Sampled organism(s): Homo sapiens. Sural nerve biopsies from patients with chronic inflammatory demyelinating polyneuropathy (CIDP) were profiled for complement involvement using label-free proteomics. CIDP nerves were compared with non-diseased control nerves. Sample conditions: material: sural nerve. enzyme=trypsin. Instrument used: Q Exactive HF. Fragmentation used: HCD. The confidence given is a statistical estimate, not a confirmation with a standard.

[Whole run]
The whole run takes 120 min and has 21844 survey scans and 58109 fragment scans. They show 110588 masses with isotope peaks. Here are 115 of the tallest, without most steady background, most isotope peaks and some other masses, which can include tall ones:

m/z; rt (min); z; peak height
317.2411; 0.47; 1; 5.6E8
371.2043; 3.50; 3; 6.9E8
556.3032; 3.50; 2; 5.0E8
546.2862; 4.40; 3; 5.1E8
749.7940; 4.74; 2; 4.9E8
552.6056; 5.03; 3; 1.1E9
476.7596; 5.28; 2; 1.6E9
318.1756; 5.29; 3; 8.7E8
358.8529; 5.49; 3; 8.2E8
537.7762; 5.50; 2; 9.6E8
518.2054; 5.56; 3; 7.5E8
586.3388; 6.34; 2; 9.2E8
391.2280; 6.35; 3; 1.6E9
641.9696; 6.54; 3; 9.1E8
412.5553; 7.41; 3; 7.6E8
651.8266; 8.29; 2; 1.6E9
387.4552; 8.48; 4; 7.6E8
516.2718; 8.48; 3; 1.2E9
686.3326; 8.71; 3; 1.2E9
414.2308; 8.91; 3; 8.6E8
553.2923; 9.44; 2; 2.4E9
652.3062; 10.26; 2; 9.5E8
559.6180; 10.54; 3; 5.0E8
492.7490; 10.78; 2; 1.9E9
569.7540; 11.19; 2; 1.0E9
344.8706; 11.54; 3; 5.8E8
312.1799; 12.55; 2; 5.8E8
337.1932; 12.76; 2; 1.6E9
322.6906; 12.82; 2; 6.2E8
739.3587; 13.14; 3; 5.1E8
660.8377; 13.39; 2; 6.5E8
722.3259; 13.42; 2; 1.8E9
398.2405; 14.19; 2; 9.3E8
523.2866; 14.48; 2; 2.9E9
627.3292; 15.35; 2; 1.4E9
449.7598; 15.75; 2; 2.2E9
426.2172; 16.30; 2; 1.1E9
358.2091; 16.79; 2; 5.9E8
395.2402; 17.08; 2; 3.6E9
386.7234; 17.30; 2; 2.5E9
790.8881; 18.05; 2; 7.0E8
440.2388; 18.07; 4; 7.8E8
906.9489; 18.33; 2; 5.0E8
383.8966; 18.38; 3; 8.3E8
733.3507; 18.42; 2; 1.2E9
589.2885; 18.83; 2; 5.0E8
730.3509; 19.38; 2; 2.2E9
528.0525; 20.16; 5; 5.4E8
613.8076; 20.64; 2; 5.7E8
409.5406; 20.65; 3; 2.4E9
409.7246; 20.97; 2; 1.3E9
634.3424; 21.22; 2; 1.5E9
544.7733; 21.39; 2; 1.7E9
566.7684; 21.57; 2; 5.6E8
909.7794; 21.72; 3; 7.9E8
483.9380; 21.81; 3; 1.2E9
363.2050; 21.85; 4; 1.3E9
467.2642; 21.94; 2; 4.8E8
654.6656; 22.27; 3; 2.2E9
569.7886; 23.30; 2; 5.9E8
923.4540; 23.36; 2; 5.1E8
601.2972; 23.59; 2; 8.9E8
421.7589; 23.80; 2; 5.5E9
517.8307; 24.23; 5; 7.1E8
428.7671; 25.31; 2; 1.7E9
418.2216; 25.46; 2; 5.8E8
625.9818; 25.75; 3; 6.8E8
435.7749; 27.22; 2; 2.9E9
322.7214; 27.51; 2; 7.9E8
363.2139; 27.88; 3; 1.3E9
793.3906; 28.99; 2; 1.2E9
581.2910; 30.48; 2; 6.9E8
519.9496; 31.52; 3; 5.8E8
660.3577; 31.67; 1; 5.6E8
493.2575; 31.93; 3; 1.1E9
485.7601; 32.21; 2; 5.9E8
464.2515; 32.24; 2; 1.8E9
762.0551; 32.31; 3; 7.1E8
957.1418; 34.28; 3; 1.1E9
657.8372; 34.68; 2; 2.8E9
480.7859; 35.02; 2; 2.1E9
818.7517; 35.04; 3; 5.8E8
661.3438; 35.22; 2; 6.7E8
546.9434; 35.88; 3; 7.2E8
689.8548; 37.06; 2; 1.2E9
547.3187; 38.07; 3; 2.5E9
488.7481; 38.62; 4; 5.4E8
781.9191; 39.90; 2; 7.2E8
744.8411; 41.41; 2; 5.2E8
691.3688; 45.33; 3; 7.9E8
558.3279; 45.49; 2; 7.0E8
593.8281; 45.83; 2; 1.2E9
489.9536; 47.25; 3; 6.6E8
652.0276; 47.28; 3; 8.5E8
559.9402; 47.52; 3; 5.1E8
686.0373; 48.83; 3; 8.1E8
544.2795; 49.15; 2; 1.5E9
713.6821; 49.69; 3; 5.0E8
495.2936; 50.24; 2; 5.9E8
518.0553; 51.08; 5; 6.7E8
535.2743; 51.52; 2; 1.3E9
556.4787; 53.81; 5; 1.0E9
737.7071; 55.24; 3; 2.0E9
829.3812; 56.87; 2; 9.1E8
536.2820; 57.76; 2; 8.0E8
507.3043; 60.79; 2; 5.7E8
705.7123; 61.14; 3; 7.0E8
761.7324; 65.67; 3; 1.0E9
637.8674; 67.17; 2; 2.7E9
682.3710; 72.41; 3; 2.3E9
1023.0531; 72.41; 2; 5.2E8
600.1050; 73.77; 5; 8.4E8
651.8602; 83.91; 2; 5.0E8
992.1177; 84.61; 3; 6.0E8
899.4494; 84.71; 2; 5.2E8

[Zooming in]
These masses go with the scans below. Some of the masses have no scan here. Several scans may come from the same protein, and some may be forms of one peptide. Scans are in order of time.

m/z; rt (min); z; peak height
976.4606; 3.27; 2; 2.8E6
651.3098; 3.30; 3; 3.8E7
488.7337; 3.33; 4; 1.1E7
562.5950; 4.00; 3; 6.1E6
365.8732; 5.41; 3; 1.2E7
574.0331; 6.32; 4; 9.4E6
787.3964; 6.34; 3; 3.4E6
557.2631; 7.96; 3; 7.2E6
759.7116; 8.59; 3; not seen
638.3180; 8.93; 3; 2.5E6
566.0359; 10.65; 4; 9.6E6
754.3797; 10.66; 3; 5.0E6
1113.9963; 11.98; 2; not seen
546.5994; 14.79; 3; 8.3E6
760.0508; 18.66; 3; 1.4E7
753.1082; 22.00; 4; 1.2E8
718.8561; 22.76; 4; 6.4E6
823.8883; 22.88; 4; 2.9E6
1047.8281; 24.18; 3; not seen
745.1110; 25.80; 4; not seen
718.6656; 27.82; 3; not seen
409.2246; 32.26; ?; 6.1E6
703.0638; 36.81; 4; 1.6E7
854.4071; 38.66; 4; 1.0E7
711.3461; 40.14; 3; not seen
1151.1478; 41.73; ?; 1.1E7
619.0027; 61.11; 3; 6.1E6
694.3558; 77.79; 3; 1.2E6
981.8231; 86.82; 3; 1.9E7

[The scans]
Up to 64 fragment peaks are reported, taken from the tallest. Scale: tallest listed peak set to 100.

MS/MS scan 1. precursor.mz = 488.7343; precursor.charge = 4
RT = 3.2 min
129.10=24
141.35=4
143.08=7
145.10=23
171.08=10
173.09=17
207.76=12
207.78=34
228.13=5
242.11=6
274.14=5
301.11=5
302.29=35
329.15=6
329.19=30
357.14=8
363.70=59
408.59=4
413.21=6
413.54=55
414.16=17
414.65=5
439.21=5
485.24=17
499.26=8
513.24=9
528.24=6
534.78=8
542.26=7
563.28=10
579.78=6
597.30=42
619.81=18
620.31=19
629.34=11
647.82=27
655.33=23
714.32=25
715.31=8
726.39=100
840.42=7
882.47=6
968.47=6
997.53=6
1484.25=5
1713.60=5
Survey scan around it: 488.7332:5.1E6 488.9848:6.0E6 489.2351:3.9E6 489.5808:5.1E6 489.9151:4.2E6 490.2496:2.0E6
Top candidate: GDKGEP[Oxidation]GGP[Oxidation]GADGVPGKDGPR [0.35]
Peak identities: 171.08 is b4-NH3++, 242.11 is internal P[Oxidation]GA, 329.15 is b7++, 329.19 is y3, 357.14 is internal GEP[Oxidation]G, 363.70 is y7++, 413.54 is y13+++, 414.16 is internal P[Oxidation]GADG, 499.26 is y10++, 534.78 is y11++, 563.28 is y12++, 619.81 is y13++, 620.31 is y13++ isotope, 629.34 is y6, 714.32 is b8, 726.39 is y7, 882.47 is y9, 997.53 is y10

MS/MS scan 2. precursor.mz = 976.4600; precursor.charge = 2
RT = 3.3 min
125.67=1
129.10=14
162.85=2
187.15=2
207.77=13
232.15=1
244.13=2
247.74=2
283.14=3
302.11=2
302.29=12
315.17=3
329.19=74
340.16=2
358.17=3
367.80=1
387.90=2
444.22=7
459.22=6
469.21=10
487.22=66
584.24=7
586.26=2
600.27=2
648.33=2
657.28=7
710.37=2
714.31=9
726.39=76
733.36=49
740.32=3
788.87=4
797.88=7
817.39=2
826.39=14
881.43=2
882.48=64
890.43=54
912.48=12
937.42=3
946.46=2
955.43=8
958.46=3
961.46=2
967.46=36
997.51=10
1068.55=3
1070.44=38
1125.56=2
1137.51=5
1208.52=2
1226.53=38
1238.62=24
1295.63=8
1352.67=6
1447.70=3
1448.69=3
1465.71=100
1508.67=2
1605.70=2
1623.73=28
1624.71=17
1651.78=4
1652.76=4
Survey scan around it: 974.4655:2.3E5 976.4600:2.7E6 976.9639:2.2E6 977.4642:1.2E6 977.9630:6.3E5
Top candidate: GDKGEP[Oxidation]GGP[Oxidation]GADGVPGKDGPR [0.90]
Peak identities: 244.13 is internal DK, 283.14 is b3-H2O, 315.17 is internal KGE, 329.19 is y3, 340.16 is b4-H2O, 358.17 is b4, 444.22 is y4, 459.22 is a5, 469.21 is b5-H2O, 487.22 is b5, 600.27 is b6, 648.33 is y14++, 657.28 is b7, 714.31 is b8, 726.39 is y7, 733.36 is y16++, 788.87 is y17-H2O++, 797.88 is y17++, 817.39 is y18-H2O++, 826.39 is y18++, 881.43 is y19-H2O++, 882.48 is y9, 890.43 is y19++, 955.43 is b11, 967.46 is p-H2O++, 997.51 is y10, 1068.55 is y11, 1070.44 is b12, 1125.56 is y12, 1208.52 is b14-H2O, 1226.53 is b14, 1238.62 is y13, 1295.63 is y14, 1352.67 is y15, 1447.70 is y16-H2O, 1448.69 is y16-NH3, 1465.71 is y16, 1605.70 is b18-H2O, 1623.73 is b18, 1651.78 is y18

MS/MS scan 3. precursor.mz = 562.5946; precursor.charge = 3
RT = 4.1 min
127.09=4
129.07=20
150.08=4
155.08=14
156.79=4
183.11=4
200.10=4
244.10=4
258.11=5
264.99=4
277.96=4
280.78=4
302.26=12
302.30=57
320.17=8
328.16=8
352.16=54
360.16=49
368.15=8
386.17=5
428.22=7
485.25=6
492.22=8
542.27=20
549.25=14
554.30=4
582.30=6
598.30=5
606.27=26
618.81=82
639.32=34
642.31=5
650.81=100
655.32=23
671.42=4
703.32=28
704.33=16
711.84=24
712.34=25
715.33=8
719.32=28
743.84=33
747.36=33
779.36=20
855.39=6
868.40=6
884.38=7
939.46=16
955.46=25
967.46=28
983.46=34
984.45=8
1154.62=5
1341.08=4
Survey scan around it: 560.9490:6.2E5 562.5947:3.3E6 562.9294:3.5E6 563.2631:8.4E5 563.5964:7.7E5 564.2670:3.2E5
Top candidate: GAAGEPGRDGVP[Oxidation]GGP[Oxidation]GM[Oxidation]R [0.45]; GAAGEP[Oxidation]GRDGVPGGP[Oxidation]GM[Oxidation]R [0.30]
Same sequence; the site is what is uncertain.
Peak identities for the leading candidate: 129.07 is b2, 200.10 is b3, 258.11 is internal AGE, 328.16 is y7-CH4SO++, 360.16 is y7++, 368.15 is b5-H2O, 386.17 is b5, 428.22 is y4-CH4SO, 485.25 is y5-CH4SO, 492.22 is y4, 549.25 is y5, 582.30 is internal PGRDGV, 606.27 is y6, 618.81 is y13-CH4SO++, 650.81 is y13++, 655.32 is y7-CH4SO, 711.84 is y15-CH4SO++, 712.34 is y15-CH4SO++ isotope, 715.33 is y14++, 719.32 is y7, 743.84 is y15++, 747.36 is y16-CH4SO++, 779.36 is y16++, 868.40 is b10, 939.46 is a11, 967.46 is b11

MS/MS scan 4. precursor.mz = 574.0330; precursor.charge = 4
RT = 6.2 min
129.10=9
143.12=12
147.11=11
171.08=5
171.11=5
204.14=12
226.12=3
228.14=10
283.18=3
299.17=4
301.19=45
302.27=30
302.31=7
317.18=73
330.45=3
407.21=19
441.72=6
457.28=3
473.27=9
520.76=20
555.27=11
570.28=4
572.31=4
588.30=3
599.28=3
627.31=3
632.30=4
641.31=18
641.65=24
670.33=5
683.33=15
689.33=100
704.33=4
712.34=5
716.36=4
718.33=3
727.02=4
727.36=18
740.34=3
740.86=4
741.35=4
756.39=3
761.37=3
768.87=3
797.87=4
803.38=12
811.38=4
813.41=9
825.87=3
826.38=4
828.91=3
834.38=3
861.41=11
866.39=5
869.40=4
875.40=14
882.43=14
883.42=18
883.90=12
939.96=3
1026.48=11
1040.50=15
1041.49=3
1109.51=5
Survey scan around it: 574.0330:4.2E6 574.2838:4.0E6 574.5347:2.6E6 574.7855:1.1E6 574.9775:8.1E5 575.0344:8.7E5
Top candidate: GGLGSP[Oxidation]GPKGDKGEP[Oxidation]GGPGADGVP[Oxidation]GK [0.50]; GGLGSP[Oxidation]GPKGDKGEP[Oxidation]GGP[Oxidation]GADGVPGK [0.10]
Same sequence; the site is what is uncertain.
Peak identities for the leading candidate: 129.10 is y1-H2O, 143.12 is internal GL-CO, 147.11 is y1, 171.08 is internal P[Oxidation]G, 171.11 is internal GL, 204.14 is y2, 226.12 is internal PGA, 228.14 is b3, 283.18 is internal GPK, 299.17 is y3-H2O, 317.18 is y3, 407.21 is y9++, 473.27 is y5, 520.76 is y12++, 588.30 is y6, 627.31 is b14++, 641.31 is y21+++, 641.65 is y21+++ isotope, 670.33 is y22+++, 689.33 is y23+++, 712.34 is b16++, 716.36 is y8, 727.02 is y24+++, 740.86 is b17++, 813.41 is y9, 1040.50 is y12

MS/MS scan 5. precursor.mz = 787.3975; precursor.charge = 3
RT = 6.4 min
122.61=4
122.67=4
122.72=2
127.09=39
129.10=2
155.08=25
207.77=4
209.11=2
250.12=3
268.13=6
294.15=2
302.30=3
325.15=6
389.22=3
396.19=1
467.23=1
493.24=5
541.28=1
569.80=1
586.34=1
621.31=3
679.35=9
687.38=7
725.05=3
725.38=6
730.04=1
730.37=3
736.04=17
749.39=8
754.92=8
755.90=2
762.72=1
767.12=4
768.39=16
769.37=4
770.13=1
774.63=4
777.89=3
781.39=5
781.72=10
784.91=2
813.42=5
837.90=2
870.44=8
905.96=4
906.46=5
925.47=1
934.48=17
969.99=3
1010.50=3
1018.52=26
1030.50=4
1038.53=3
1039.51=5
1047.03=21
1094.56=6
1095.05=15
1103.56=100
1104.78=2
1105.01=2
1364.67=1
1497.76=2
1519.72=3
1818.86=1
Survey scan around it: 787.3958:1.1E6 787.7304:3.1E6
Top candidate: GPP[Oxidation]GPAGANGAP[Oxidation]GLRGGAGEP[Oxidation]GKNGAK [0.40]
Peak identities: 127.09 is a2, 129.10 is y1-H2O, 155.08 is b2, 250.12 is b3-H2O, 268.13 is b3, 325.15 is b4, 389.22 is y4, 396.19 is internal P[Oxidation]GPAG, 467.23 is internal P[Oxidation]GPAGA, 493.24 is b6, 541.28 is internal P[Oxidation]GKNGA, 621.31 is b8, 687.38 is y7, 736.04 is y25+++, 749.39 is y16++, 768.39 is y26+++, 781.39 is p-H2O+++, 781.72 is p-NH3+++, 784.91 is y17++, 813.42 is y18++, 870.44 is y19++, 905.96 is y20++, 906.46 is y20++ isotope, 925.47 is y21-H2O++, 934.48 is y21++, 969.99 is y22++, 1018.52 is y23++, 1038.53 is y24-NH3++, 1047.03 is y24++, 1094.56 is y25-H2O++, 1095.05 is y25-NH3++, 1103.56 is y25++, 1497.76 is y16

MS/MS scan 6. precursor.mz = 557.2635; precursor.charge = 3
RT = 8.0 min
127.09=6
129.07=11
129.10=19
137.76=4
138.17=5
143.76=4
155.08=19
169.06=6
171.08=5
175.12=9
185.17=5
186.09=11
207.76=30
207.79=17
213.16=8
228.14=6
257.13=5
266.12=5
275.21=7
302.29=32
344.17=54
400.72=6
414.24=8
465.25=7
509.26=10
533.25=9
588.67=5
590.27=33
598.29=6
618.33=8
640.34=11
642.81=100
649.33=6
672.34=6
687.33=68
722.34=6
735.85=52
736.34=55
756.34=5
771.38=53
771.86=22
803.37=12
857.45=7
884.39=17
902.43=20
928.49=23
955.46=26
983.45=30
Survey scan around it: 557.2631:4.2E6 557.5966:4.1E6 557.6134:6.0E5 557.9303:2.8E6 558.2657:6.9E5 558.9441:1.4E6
Top candidate: GAAGEP[Oxidation]GRDGVPGGP[Oxidation]GMR [0.60]; GAAGEP[Oxidation]GRDGVPGGPGM[Oxidation]R [0.10]
Same sequence; the site is what is uncertain.
Peak identities for the leading candidate: 127.09 is internal PG-CO, 129.07 is b2, 155.08 is internal PG, 171.08 is internal P[Oxidation]G, 175.12 is y1, 257.13 is b4, 344.17 is y7++, 533.25 is y5, 590.27 is y6, 642.81 is y13++, 687.33 is y7, 735.85 is y15++, 736.34 is y15++ isotope, 884.39 is b10, 955.46 is a11, 983.45 is b11

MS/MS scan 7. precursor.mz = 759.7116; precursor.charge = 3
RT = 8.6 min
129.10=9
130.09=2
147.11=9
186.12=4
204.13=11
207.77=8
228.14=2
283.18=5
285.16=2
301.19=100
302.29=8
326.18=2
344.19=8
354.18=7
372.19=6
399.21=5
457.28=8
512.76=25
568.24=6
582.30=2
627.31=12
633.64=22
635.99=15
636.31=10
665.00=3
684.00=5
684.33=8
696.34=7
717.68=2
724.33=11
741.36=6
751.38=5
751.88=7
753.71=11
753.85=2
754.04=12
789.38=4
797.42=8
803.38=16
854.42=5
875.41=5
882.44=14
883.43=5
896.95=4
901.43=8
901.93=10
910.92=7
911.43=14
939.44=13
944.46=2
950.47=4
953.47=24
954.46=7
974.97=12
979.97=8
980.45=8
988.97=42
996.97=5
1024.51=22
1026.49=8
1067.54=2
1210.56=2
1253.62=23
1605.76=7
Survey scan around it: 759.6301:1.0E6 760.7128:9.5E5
Top candidate: GGLGSP[Oxidation]GPKGDKGEP[Oxidation]GGPGADGVPGK [0.70]
Peak identities: 129.10 is y1-H2O, 130.09 is y1-NH3, 147.11 is y1, 186.12 is y2-H2O, 204.13 is y2, 228.14 is b3, 283.18 is y3-H2O, 285.16 is b4, 301.19 is y3, 344.19 is a5, 354.18 is b5-H2O, 372.19 is b5, 399.21 is y9++, 457.28 is y5, 512.76 is y12++, 627.31 is b14++, 684.00 is y23+++, 684.33 is y23+++ isotope, 753.71 is p-H2O+++, 754.04 is p-NH3+++, 789.38 is b18++, 797.42 is y9, 896.95 is y20++, 901.93 is b21-H2O++, 910.92 is b21++, 911.43 is b21++ isotope, 939.44 is b11, 944.46 is y21-H2O++, 953.47 is y21++, 979.97 is b23-H2O++, 980.45 is b23-NH3++, 988.97 is b23++, 996.97 is y22++, 1024.51 is y12, 1067.54 is b12, 1210.56 is y14, 1253.62 is b14

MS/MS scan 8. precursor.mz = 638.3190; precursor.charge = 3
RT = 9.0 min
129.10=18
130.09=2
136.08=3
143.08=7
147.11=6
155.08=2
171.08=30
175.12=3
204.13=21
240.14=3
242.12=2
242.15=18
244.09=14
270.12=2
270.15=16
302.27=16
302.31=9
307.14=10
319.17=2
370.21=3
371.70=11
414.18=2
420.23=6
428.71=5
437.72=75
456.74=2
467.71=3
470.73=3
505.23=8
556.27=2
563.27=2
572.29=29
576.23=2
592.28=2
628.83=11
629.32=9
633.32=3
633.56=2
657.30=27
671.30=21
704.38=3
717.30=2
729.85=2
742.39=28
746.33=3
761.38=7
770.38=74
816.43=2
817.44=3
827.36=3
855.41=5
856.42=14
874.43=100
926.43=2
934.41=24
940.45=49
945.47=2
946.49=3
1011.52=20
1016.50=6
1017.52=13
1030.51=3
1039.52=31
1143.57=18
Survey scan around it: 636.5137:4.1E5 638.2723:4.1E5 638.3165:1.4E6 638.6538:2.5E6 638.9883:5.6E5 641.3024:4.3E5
Top candidate: GERGEAGIP[Oxidation]GVP[Oxidation]GAKGEDGK [0.75]
Peak identities: 129.10 is y1-H2O, 130.09 is y1-NH3, 143.08 is internal P[Oxidation]G-CO, 147.11 is y1, 171.08 is internal P[Oxidation]G, 204.13 is y2, 242.12 is internal P[Oxidation]GA, 242.15 is internal AGI, 270.15 is internal P[Oxidation]GV, 370.21 is internal P[Oxidation]GAK, 428.71 is y9-H2O++, 437.72 is y9++, 470.73 is b10++, 505.23 is y5, 556.27 is internal P[Oxidation]GAKGE, 572.29 is y12++, 628.83 is y13++, 633.32 is y6, 657.30 is b7, 742.39 is a8, 761.38 is y8, 770.38 is b8, 855.41 is b18++, 856.42 is y9-H2O, 874.43 is y9, 940.45 is b10, 1011.52 is a11, 1039.52 is b11, 1143.57 is y12

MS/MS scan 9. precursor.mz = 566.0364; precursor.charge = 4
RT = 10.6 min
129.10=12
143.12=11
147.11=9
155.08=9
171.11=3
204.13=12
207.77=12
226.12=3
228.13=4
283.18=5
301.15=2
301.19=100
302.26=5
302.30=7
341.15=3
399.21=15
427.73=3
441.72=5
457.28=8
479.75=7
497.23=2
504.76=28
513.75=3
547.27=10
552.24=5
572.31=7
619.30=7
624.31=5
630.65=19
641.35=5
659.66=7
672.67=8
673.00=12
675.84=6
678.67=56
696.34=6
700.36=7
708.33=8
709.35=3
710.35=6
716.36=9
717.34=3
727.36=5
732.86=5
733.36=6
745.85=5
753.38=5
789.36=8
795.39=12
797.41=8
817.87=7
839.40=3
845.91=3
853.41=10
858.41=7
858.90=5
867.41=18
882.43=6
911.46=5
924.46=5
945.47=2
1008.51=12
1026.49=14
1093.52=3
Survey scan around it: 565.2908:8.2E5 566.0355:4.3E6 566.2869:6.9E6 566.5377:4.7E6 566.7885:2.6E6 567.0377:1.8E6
Top candidate: GGLGSP[Oxidation]GPKGDKGEPGGPGADGVPGK [0.60]
Peak identities: 129.10 is y1-H2O, 143.12 is internal GL-CO, 147.11 is y1, 155.08 is internal GP, 171.11 is internal GL, 204.13 is y2, 226.12 is internal PGA, 228.13 is b3, 283.18 is y3-H2O, 301.19 is y3, 341.15 is internal GEPG, 399.21 is y9++, 427.73 is y10++, 457.28 is y5, 497.23 is internal PGADGV, 504.76 is y12++, 572.31 is y6, 630.65 is y21+++, 659.66 is y22+++, 675.84 is b15++, 678.67 is y23+++, 700.36 is y8, 710.35 is y16-H2O++, 716.36 is y24+++, 732.86 is b17++, 733.36 is b17++ isotope, 797.41 is y9, 911.46 is y11, 945.47 is y21++, 1008.51 is y12

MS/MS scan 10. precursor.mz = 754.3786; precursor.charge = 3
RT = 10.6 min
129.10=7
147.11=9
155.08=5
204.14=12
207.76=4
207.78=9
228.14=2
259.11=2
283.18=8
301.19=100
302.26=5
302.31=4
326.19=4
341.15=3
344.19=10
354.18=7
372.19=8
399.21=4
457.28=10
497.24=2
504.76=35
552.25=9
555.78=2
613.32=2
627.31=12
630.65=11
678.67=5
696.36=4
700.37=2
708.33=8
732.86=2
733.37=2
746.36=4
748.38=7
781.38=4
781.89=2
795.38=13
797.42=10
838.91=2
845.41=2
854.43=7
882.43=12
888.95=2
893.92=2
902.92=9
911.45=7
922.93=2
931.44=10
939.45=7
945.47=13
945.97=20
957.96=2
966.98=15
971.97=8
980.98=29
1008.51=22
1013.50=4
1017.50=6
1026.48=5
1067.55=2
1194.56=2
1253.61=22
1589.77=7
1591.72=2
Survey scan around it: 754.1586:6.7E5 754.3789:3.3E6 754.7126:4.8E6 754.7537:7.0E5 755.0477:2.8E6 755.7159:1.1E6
Top candidate: GGLGSP[Oxidation]GPKGDKGEPGGPGADGVPGK [0.90]
Peak identities: 129.10 is y1-H2O, 147.11 is y1, 155.08 is internal GP, 204.14 is y2, 228.14 is b3, 283.18 is y3-H2O, 301.19 is y3, 341.15 is internal GEPG, 344.19 is a5, 354.18 is b5-H2O, 372.19 is b5, 399.21 is y9++, 457.28 is y5, 504.76 is y12++, 627.31 is b14++, 678.67 is y23+++, 700.37 is y8, 732.86 is b17++, 748.38 is p-H2O+++, 781.38 is b18++, 797.42 is y9, 845.41 is b20++, 854.43 is y10, 888.95 is y20++, 893.92 is b21-H2O++, 902.92 is b21++, 911.45 is y11, 922.93 is b22-NH3++, 931.44 is b22++, 939.45 is b11, 945.47 is y21++, 945.97 is y21++ isotope, 971.97 is b23-H2O++, 980.98 is b23++, 1008.51 is y12, 1017.50 is y23++, 1067.55 is b12, 1194.56 is y14, 1253.61 is b14

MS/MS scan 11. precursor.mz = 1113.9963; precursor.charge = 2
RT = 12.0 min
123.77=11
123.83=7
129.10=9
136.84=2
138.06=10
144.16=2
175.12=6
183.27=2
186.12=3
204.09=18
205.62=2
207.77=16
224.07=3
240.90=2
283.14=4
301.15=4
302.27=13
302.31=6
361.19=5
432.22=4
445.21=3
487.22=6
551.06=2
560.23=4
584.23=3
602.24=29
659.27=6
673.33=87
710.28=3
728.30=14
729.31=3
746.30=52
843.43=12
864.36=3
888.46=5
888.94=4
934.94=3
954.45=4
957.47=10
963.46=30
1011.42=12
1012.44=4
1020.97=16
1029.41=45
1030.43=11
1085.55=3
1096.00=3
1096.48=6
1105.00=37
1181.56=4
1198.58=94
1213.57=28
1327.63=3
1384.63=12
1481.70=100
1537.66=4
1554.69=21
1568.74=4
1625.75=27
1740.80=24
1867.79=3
Top candidate: GEDGKDGSPGEP[Oxidation]GANGLP[Oxidation]GAAGER [0.75]
Peak identities: 175.12 is y1, 186.12 is internal GK, 301.15 is internal DGK, 361.19 is y3, 432.22 is y4, 487.22 is b5, 584.23 is b6-H2O, 602.24 is b6, 659.27 is b7, 673.33 is y7, 728.30 is b8-H2O, 746.30 is b8, 843.43 is y9, 934.94 is y20++, 954.45 is y21-H2O++, 957.47 is y10, 963.46 is y21++, 1011.42 is b11-H2O, 1012.44 is y22-NH3++, 1020.97 is y22++, 1029.41 is b11, 1085.55 is y12, 1105.00 is p-H2O++, 1181.56 is y13-NH3, 1198.58 is y13, 1327.63 is y14, 1384.63 is y15, 1481.70 is y16, 1537.66 is b17-NH3, 1554.69 is b17, 1568.74 is y17, 1625.75 is y18, 1740.80 is y19

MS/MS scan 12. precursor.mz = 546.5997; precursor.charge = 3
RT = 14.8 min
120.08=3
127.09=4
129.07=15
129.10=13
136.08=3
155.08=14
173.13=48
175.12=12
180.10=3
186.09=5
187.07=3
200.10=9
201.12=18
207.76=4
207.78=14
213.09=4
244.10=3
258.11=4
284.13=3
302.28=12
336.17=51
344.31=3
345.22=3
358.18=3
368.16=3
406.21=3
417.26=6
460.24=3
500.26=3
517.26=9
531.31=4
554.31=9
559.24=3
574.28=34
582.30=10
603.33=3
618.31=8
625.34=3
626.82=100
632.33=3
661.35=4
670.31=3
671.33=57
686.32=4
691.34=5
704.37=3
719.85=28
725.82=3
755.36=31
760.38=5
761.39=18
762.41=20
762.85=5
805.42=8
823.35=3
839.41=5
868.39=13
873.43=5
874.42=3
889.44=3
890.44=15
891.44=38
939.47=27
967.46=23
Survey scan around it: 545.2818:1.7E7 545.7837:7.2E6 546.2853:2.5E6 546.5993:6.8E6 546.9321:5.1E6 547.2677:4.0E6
Top candidate: GAAGEPGRDGVPGGPGMR [0.99]
Peak identities: 127.09 is internal PG-CO, 129.07 is b2, 155.08 is internal PG, 175.12 is y1, 187.07 is internal GE, 200.10 is b3, 258.11 is internal AGE, 284.13 is internal GEP, 336.17 is y7++, 368.16 is b5-H2O, 460.24 is y4, 517.26 is y5, 574.28 is y6, 582.30 is internal PGRDGV, 618.31 is y13-NH3++, 626.82 is y13++, 671.33 is y7, 691.34 is y14++, 719.85 is y15++, 755.36 is y16++, 868.39 is b10, 939.47 is a11, 967.46 is b11
Another precursor seems to contribute: LGQEFEETTADNRK/3 at m/z 546.59, with 417.26 is y3, 603.33 is y5, 704.37 is y6, 805.42 is y7

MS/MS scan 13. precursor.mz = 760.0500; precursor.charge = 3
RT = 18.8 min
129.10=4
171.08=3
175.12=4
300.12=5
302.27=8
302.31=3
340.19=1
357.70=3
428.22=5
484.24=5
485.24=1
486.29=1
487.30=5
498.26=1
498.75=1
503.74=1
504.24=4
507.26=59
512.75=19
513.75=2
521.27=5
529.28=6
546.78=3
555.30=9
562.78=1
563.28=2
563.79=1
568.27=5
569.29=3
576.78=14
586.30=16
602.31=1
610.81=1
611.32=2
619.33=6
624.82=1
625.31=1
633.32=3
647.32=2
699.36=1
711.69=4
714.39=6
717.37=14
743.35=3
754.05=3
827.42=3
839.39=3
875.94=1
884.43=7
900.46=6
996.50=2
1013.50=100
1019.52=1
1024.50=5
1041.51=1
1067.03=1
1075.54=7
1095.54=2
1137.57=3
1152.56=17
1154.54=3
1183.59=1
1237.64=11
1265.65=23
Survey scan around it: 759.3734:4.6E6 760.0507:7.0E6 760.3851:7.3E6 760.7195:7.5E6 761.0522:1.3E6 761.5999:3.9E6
Top candidate: GAP[Oxidation]GFRGPAGPNGIP[Oxidation]GEKGPAGER [0.70]
Peak identities: 171.08 is internal P[Oxidation]G, 175.12 is y1, 300.12 is internal P[Oxidation]GE, 357.70 is y7++, 428.22 is internal P[Oxidation]GEK, 485.24 is internal P[Oxidation]GEKG, 498.26 is y10-H2O++, 498.75 is y10-H2O++ isotope, 507.26 is y10++, 529.28 is y5, 563.79 is y11++, 568.27 is b13-NH3++, 576.78 is b13++, 586.30 is y6, 602.31 is b6, 624.82 is b14-NH3++, 633.32 is b14++, 714.39 is y7, 717.37 is y15-H2O++, 754.05 is p-H2O+++, 827.42 is b9, 884.43 is b10, 900.46 is y9, 1013.50 is y10, 1067.03 is y22-NH3++, 1075.54 is y22++, 1095.54 is b12, 1152.56 is b13, 1237.64 is a14, 1265.65 is b14

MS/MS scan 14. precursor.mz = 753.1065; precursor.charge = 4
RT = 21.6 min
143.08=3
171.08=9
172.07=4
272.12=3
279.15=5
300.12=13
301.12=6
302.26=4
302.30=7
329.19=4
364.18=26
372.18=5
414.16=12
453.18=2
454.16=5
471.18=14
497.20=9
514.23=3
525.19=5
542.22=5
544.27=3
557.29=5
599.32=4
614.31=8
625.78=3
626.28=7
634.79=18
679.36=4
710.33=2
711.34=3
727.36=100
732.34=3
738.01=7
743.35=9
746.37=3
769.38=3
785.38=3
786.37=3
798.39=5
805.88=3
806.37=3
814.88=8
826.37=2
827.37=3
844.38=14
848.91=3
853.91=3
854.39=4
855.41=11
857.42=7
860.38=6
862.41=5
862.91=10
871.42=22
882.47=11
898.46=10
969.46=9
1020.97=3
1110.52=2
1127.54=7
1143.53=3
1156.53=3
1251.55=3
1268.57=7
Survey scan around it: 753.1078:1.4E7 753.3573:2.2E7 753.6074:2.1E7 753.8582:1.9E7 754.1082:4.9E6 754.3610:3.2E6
Top candidate: unassigned

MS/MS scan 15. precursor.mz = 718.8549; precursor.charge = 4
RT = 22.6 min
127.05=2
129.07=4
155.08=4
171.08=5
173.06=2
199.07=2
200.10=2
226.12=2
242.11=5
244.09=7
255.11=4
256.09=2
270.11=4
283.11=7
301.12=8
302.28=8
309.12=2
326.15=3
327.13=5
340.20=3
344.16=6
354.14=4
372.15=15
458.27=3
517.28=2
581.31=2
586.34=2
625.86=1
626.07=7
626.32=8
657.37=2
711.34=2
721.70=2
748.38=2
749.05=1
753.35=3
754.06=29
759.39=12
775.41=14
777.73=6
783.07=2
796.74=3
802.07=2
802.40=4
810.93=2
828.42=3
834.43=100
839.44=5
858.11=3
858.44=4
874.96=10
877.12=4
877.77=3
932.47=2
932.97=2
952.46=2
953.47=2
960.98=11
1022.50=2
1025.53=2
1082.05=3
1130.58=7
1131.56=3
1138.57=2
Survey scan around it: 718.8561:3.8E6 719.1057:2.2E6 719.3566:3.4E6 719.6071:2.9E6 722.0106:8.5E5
Top candidate: GDAGAP[Oxidation]GAPGGKGDAGAP[Oxidation]GERGPP[Oxidation]GLAGAP[Oxidation]GLR [0.40]; GDAGAPGAP[Oxidation]GGKGDAGAP[Oxidation]GERGPP[Oxidation]GLAGAP[Oxidation]GLR [0.25]
Same sequence; the site is what is uncertain.
Peak identities for the leading candidate: 129.07 is internal AG, 155.08 is internal PG, 171.08 is internal P[Oxidation]G, 173.06 is b2, 200.10 is internal AGA, 226.12 is internal GAP, 242.11 is internal GAP[Oxidation], 244.09 is b3, 283.11 is b4-H2O, 301.12 is b4, 340.20 is internal PGGK, 344.16 is a5, 354.14 is b5-H2O, 372.15 is b5, 458.27 is y4, 517.28 is y16+++, 586.34 is y6, 625.86 is y13++, 657.37 is y7, 721.70 is y24+++, 754.06 is y25+++, 775.41 is y16++, 777.73 is y26+++, 796.74 is y27+++, 810.93 is y17++, 834.43 is y28+++, 839.44 is y18++, 858.11 is y29+++, 874.96 is y19++, 877.12 is y30+++, 932.47 is y20++, 932.97 is y20++ isotope, 952.46 is b12, 960.98 is y21++, 1082.05 is y24++, 1130.58 is y25++

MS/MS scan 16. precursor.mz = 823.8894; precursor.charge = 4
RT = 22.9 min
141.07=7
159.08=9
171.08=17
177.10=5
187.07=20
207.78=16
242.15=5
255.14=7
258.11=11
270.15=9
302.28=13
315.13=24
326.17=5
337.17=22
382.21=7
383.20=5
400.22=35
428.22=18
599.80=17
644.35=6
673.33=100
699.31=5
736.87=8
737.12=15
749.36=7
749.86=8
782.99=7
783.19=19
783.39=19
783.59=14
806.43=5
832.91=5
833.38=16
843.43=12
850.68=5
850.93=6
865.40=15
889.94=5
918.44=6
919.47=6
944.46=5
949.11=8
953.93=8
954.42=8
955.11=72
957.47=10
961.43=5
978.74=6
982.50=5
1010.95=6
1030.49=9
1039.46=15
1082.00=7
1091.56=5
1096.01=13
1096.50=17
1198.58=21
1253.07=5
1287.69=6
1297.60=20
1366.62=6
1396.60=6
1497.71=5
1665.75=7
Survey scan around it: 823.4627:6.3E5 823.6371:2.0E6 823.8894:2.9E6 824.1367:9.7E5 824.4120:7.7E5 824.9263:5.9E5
Top candidate: GEAGIP[Oxidation]GVPGAKGEDGKDGSP[Oxidation]GEP[Oxidation]GANGLP[Oxidation]GAAGER [0.15]; GEAGIPGVP[Oxidation]GAKGEDGKDGSP[Oxidation]GEP[Oxidation]GANGLP[Oxidation]GAAGER [0.15]
Same sequence; the site is what is uncertain.
Peak identities for the leading candidate: 159.08 is a2, 187.07 is b2, 242.15 is internal AGI, 258.11 is b3, 270.15 is internal P[Oxidation]GV, 315.13 is b4, 337.17 is y7++, 400.22 is a5, 428.22 is b5, 599.80 is y13++, 673.33 is y7, 749.36 is y16++, 749.86 is y16++ isotope, 843.43 is y9, 957.47 is y10, 1198.58 is y13

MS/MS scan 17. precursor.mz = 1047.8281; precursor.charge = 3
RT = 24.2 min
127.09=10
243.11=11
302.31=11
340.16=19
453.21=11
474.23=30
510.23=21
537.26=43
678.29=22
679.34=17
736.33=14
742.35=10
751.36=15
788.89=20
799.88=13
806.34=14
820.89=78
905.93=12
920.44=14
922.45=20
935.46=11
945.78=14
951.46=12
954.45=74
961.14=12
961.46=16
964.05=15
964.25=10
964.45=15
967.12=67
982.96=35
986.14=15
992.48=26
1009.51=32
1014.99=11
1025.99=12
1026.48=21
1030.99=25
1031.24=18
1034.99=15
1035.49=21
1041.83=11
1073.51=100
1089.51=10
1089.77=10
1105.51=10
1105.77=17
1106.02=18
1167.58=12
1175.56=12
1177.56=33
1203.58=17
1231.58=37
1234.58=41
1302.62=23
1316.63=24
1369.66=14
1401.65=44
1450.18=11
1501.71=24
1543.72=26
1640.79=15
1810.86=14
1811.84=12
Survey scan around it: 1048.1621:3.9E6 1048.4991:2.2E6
Top candidate: GGAGPP[Oxidation]GPEGGKGAAGPP[Oxidation]GPP[Oxidation]GAAGTPGLQGM[Oxidation]P[Oxidation]GER [0.40]
Peak identities: 243.11 is b4, 340.16 is b5, 453.21 is b6, 474.23 is y4, 510.23 is b7, 537.26 is y10++, 678.29 is y6, 736.33 is b9, 742.35 is b19-H2O++, 751.36 is b19++, 788.89 is y17-CH4SO++, 799.88 is b20++, 806.34 is y7, 820.89 is y17++, 905.93 is y19++, 920.44 is b23++, 922.45 is y20-CH4SO++, 954.45 is y20++, 982.96 is y21++, 986.14 is y33+++, 1009.51 is y10-CH4SO, 1025.99 is b26-H2O++, 1026.48 is b26-NH3++, 1034.99 is b26++, 1035.49 is b13, 1041.83 is p-H2O+++, 1073.51 is y10, 1167.58 is y12-CH4SO, 1177.56 is b15, 1203.58 is y27++, 1231.58 is y12, 1234.58 is b16, 1302.62 is y13, 1316.63 is y29++, 1369.66 is y31-CH4SO++, 1401.65 is y31++, 1450.18 is y32++, 1501.71 is b19, 1543.72 is y16, 1640.79 is y17, 1810.86 is y19

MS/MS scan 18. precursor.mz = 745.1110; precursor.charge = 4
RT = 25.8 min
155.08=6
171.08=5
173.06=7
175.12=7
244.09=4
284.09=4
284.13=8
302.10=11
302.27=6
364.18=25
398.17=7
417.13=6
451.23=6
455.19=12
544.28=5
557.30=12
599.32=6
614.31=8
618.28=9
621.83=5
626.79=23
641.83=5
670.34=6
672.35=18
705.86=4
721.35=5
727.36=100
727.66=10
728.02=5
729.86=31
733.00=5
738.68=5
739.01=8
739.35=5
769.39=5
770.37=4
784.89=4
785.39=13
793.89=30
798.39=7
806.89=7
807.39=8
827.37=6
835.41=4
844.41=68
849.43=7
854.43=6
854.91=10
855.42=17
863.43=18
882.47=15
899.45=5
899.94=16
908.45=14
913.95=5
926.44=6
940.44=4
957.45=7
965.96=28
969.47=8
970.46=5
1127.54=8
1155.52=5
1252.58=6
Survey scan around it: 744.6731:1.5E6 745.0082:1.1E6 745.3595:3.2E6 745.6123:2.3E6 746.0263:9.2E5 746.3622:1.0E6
Top candidate: NGEKGETGAP[Oxidation]GLKGENGLPGENGAP[Oxidation]GPMGPR [0.30]
Peak identities: 175.12 is y1, 284.09 is b3-NH3, 284.13 is internal PGE, 364.18 is y7++, 398.17 is internal PGEN, 455.19 is internal PGENG, 614.31 is y6, 618.28 is y13-NH3++, 626.79 is y13++, 721.35 is b15++, 727.36 is y7, 798.39 is y8, 806.89 is b17++, 807.39 is b17++ isotope, 854.43 is b18-H2O++, 854.91 is b18-NH3++, 855.42 is y9, 863.43 is b18++, 969.47 is y10, 1127.54 is b12, 1155.52 is y12, 1252.58 is y13

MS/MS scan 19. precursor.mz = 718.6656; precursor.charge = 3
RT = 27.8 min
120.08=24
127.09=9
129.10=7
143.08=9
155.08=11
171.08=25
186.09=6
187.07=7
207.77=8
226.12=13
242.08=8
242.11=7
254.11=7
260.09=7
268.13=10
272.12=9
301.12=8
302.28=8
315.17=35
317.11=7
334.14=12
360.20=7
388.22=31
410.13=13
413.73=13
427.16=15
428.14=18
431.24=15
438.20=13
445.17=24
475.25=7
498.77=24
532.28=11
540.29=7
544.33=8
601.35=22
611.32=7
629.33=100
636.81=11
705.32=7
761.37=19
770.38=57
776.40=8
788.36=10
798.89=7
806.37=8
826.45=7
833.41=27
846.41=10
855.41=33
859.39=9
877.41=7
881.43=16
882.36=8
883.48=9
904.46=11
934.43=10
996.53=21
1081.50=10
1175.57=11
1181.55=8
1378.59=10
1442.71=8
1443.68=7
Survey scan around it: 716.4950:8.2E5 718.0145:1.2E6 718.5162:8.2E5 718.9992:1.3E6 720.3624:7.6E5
Top candidate: GSDGQP[Oxidation]GPP[Oxidation]GPP[Oxidation]GTAGFPGSP[Oxidation]GAK [0.70]
Peak identities: 120.08 is imm F, 127.09 is internal GP-CO, 129.10 is y1-H2O, 143.08 is internal P[Oxidation]G-CO, 155.08 is internal GP, 171.08 is internal P[Oxidation]G, 186.09 is internal GQ, 242.08 is b3-H2O, 242.11 is internal QP[Oxidation], 254.11 is internal P[Oxidation]GT-H2O, 260.09 is b3, 268.13 is internal P[Oxidation]GP, 272.12 is internal P[Oxidation]GT, 301.12 is internal DGQ, 315.17 is y7++, 317.11 is b4, 388.22 is y4, 427.16 is b5-H2O, 428.14 is b5-NH3, 438.20 is internal P[Oxidation]GPP[Oxidation]G, 445.17 is b5, 475.25 is y5, 532.28 is y6, 611.32 is y7-H2O, 629.33 is y7, 636.81 is y14++, 761.37 is y17-H2O++, 770.38 is y17++, 776.40 is y8, 798.89 is y18++, 833.41 is y9, 846.41 is y19-H2O++, 855.41 is y19++, 882.36 is b10, 904.46 is y10, 1175.57 is y13, 1378.59 is b16, 1442.71 is y16

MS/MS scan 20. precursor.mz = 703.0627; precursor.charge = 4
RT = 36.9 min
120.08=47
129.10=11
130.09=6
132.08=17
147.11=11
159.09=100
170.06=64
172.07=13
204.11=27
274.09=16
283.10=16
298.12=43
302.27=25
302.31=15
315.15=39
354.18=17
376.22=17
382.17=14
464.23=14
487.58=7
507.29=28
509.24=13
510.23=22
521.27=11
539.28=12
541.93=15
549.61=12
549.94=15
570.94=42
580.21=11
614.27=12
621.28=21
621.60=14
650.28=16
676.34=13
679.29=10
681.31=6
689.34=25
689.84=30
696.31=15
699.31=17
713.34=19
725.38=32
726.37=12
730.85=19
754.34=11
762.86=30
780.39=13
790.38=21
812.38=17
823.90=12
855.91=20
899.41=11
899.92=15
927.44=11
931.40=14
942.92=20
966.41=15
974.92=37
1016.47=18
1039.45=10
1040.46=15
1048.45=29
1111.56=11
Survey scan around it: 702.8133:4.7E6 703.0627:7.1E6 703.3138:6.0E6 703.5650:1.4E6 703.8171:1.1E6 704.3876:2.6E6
Top candidate: WQEGNVFSC[Trioxidation]SVM[Oxidation]HEALHNHYTQK [0.90]
Peak identities: 120.08 is imm F, 129.10 is y1-H2O, 130.09 is y1-NH3, 147.11 is y1, 159.09 is imm W, 172.07 is internal GN, 298.12 is b2-NH3, 315.15 is b2, 376.22 is y3, 464.23 is y7++, 521.27 is y4-H2O, 539.28 is y4, 541.93 is y13+++, 570.94 is y14+++, 621.28 is y15+++, 650.28 is y16+++, 676.34 is y5, 689.34 is y11++, 689.84 is y11++ isotope, 696.31 is b6-H2O, 699.31 is y17+++, 730.85 is y12-CH4SO++, 754.34 is y12-NH3++, 762.86 is y12++, 780.39 is y13-CH4SO++, 790.38 is y6, 812.38 is y13++, 823.90 is y14-CH4SO++, 855.91 is y14++, 927.44 is y7, 931.40 is y15++, 942.92 is y16-CH4SO++, 966.41 is y16-NH3++, 974.92 is y16++, 1039.45 is y17-H2O++, 1048.45 is y17++, 1111.56 is y9

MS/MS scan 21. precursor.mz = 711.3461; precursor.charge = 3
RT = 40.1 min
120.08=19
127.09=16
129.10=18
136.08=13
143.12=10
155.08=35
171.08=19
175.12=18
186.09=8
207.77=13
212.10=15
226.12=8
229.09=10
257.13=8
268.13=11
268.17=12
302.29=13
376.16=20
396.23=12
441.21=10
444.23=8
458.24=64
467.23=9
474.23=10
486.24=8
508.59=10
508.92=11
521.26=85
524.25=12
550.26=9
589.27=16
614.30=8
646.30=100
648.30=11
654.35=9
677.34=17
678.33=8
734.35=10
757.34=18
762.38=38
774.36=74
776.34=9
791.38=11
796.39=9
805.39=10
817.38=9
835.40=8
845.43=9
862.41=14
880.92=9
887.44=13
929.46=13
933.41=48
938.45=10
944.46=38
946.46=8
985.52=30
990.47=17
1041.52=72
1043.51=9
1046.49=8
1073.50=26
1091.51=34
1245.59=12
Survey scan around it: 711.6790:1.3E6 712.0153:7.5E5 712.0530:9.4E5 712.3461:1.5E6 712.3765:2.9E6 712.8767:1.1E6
Top candidate: GAAGPP[Oxidation]GPP[Oxidation]GAAGTPGLQGMPGER [0.60]
Peak identities: 127.09 is internal GP-CO, 155.08 is internal GP, 171.08 is internal P[Oxidation]G, 175.12 is y1, 186.09 is internal QG, 226.12 is internal AGP, 257.13 is b4, 268.13 is internal GPP[Oxidation], 268.17 is internal PGL, 441.21 is y4-NH3, 444.23 is y8++, 458.24 is y4, 467.23 is b6, 521.26 is y10++, 524.25 is b7, 589.27 is y5, 646.30 is y6, 734.35 is b9, 757.34 is y7-NH3, 774.36 is y7, 796.39 is y17-NH3++, 862.41 is b11, 880.92 is y19-H2O++, 887.44 is y8, 938.45 is y20++, 944.46 is y9, 990.47 is b13, 1041.52 is y10, 1073.50 is b14-H2O, 1091.51 is b14, 1245.59 is b16

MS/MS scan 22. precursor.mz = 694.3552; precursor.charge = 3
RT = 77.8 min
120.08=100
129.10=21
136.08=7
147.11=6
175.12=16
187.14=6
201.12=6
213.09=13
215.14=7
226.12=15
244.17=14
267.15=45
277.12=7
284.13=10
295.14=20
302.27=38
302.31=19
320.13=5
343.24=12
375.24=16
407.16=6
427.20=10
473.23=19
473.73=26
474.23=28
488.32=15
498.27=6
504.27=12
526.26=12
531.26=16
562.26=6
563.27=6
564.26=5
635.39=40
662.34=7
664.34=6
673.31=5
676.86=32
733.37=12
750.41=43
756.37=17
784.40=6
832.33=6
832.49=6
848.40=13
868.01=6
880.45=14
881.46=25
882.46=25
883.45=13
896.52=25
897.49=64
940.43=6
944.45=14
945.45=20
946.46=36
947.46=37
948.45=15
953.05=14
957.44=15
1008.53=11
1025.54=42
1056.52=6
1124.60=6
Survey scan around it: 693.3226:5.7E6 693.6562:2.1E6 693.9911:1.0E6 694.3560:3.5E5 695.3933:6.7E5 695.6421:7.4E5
Top candidate: LTGVC[Carbamidomethyl]PQSNVQFDFLTVR [0.99]
Peak identities: 120.08 is imm F, 175.12 is y1, 187.14 is a2, 201.12 is internal TV, 215.14 is b2, 226.12 is internal PQ, 244.17 is a3, 375.24 is y3, 427.20 is internal PQSN, 488.32 is y4, 504.27 is y8-H2O++, 531.26 is b5, 635.39 is y5, 733.37 is y6-NH3, 750.41 is y6, 756.37 is b7, 880.45 is y7-NH3, 897.49 is y7, 940.43 is b9-NH3, 957.44 is b9, 1008.53 is y8-NH3, 1025.54 is y8, 1056.52 is b10, 1124.60 is y9

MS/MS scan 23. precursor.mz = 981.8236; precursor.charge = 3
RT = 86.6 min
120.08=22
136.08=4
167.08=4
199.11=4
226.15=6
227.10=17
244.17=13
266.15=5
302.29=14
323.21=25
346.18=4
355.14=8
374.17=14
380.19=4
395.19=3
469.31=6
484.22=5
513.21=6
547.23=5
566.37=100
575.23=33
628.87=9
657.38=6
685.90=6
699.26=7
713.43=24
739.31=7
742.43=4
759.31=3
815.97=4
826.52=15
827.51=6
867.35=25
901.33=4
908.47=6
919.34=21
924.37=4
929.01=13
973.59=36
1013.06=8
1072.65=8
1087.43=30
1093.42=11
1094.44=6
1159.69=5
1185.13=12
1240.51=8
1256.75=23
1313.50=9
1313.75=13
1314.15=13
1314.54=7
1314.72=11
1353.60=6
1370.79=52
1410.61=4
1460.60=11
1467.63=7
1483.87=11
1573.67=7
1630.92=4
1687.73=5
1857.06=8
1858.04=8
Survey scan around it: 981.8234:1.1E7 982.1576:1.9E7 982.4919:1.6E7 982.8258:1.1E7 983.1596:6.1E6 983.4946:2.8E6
Top candidate: YGPPC[Carbamidomethyl]PSC[Carbamidomethyl]PAPEFLGGPSVFLFPPKPK [0.99]
Peak identities: 120.08 is imm F, 136.08 is imm Y, 199.11 is internal PE-CO, 226.15 is y2-H2O, 227.10 is internal PE, 244.17 is y2, 266.15 is internal PAP, 323.21 is internal PPK, 355.14 is internal PPC[Carbamidomethyl], 374.17 is internal PEF, 395.19 is internal PAPE, 469.31 is y4, 513.21 is internal PSC[Carbamidomethyl]PA, 566.37 is y5, 575.23 is b5, 628.87 is y11++, 657.38 is y12++, 685.90 is y13++, 699.26 is internal PPC[Carbamidomethyl]PSC[Carbamidomethyl], 713.43 is y6, 742.43 is y14++, 759.31 is b7, 815.97 is y15++, 826.52 is y7, 901.33 is b8-H2O, 919.34 is b8, 929.01 is y17++, 973.59 is y8, 1013.06 is y19++, 1072.65 is y9, 1087.43 is b10, 1159.69 is y10, 1185.13 is y22++, 1256.75 is y11, 1313.75 is y12, 1370.79 is y13, 1460.60 is b13, 1483.87 is y14, 1573.67 is b14, 1630.92 is y15, 1687.73 is b16, 1857.06 is y17

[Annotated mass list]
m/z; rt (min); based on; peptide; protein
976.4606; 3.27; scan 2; GDKGEP[Oxidation]GGP[Oxidation]GADGVPGKDGPR; COL3A1
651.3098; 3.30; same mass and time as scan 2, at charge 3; GDKGEP[Oxidation]GGP[Oxidation]GADGVPGKDGPR; COL3A1
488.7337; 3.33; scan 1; GDKGEP[Oxidation]GGP[Oxidation]GADGVPGKDGPR (only a guess); COL3A1, if the peptide is right
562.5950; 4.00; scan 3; GAAGEPGRDGVP[Oxidation]GGP[Oxidation]GM[Oxidation]R (only a guess); COL3A1, if the peptide is right
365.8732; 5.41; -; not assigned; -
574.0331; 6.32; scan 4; GGLGSP[Oxidation]GPKGDKGEP[Oxidation]GGPGADGVP[Oxidation]GK (only a guess); COL3A1, if the peptide is right
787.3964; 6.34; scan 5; GPP[Oxidation]GPAGANGAP[Oxidation]GLRGGAGEP[Oxidation]GKNGAK (only a guess); COL3A1, if the peptide is right
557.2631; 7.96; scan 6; GAAGEP[Oxidation]GRDGVPGGP[Oxidation]GMR (uncertain); COL3A1, if the peptide is right
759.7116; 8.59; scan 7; GGLGSP[Oxidation]GPKGDKGEP[Oxidation]GGPGADGVPGK (uncertain); COL3A1, if the peptide is right
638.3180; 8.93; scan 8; GERGEAGIP[Oxidation]GVP[Oxidation]GAKGEDGK (uncertain); COL3A1, if the peptide is right
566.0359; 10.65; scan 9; GGLGSP[Oxidation]GPKGDKGEPGGPGADGVPGK (uncertain); COL3A1, if the peptide is right
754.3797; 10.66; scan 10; GGLGSP[Oxidation]GPKGDKGEPGGPGADGVPGK; COL3A1
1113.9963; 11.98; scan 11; GEDGKDGSPGEP[Oxidation]GANGLP[Oxidation]GAAGER (uncertain); COL3A1, if the peptide is right
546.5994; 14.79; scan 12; GAAGEPGRDGVPGGPGMR; COL3A1
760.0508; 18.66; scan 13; GAP[Oxidation]GFRGPAGPNGIP[Oxidation]GEKGPAGER (uncertain); COL3A1, if the peptide is right
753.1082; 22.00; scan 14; not assigned; -
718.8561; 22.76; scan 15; GDAGAP[Oxidation]GAPGGKGDAGAP[Oxidation]GERGPP[Oxidation]GLAGAP[Oxidation]GLR (only a guess); COL3A1, if the peptide is right
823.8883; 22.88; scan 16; GEAGIP[Oxidation]GVPGAKGEDGKDGSP[Oxidation]GEP[Oxidation]GANGLP[Oxidation]GAAGER (only a guess); COL3A1, if the peptide is right
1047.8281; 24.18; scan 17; GGAGPP[Oxidation]GPEGGKGAAGPP[Oxidation]GPP[Oxidation]GAAGTPGLQGM[Oxidation]P[Oxidation]GER (only a guess); COL3A1, if the peptide is right
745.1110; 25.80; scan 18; NGEKGETGAP[Oxidation]GLKGENGLPGENGAP[Oxidation]GPMGPR (only a guess); COL3A1, if the peptide is right
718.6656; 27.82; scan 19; GSDGQP[Oxidation]GPP[Oxidation]GPP[Oxidation]GTAGFPGSP[Oxidation]GAK (uncertain); COL3A1, if the peptide is right
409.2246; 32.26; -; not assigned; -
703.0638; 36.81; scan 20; WQEGNVFSC[Trioxidation]SVM[Oxidation]HEALHNHYTQK; IGHG4
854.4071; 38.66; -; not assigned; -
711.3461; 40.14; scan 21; GAAGPP[Oxidation]GPP[Oxidation]GAAGTPGLQGMPGER (uncertain); COL3A1, if the peptide is right
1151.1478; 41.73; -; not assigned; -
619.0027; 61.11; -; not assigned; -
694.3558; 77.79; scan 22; LTGVC[Carbamidomethyl]PQSNVQFDFLTVR; ABCA8
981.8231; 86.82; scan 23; YGPPC[Carbamidomethyl]PSC[Carbamidomethyl]PAPEFLGGPSVFLFPPKPK; IGHG4

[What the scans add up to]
- Scans 2, 10 and 12: 3 peptides of Collagen alpha-1(III) chain (COL3A1, P02461). These scans cover residues 519-536 and 732-761 of its 1466 residues. Scans 1, 3, 4, 5, 6, 7, 8, 9, 11, 13, 15, 16, 17, 18, 19 and 21 may belong here too.
- Scans 20 and 23: 2 peptides of Immunoglobulin heavy constant gamma 4 (IGHG4, P01861). These scans cover residues 102-128 and 297-319 of its 396 residues.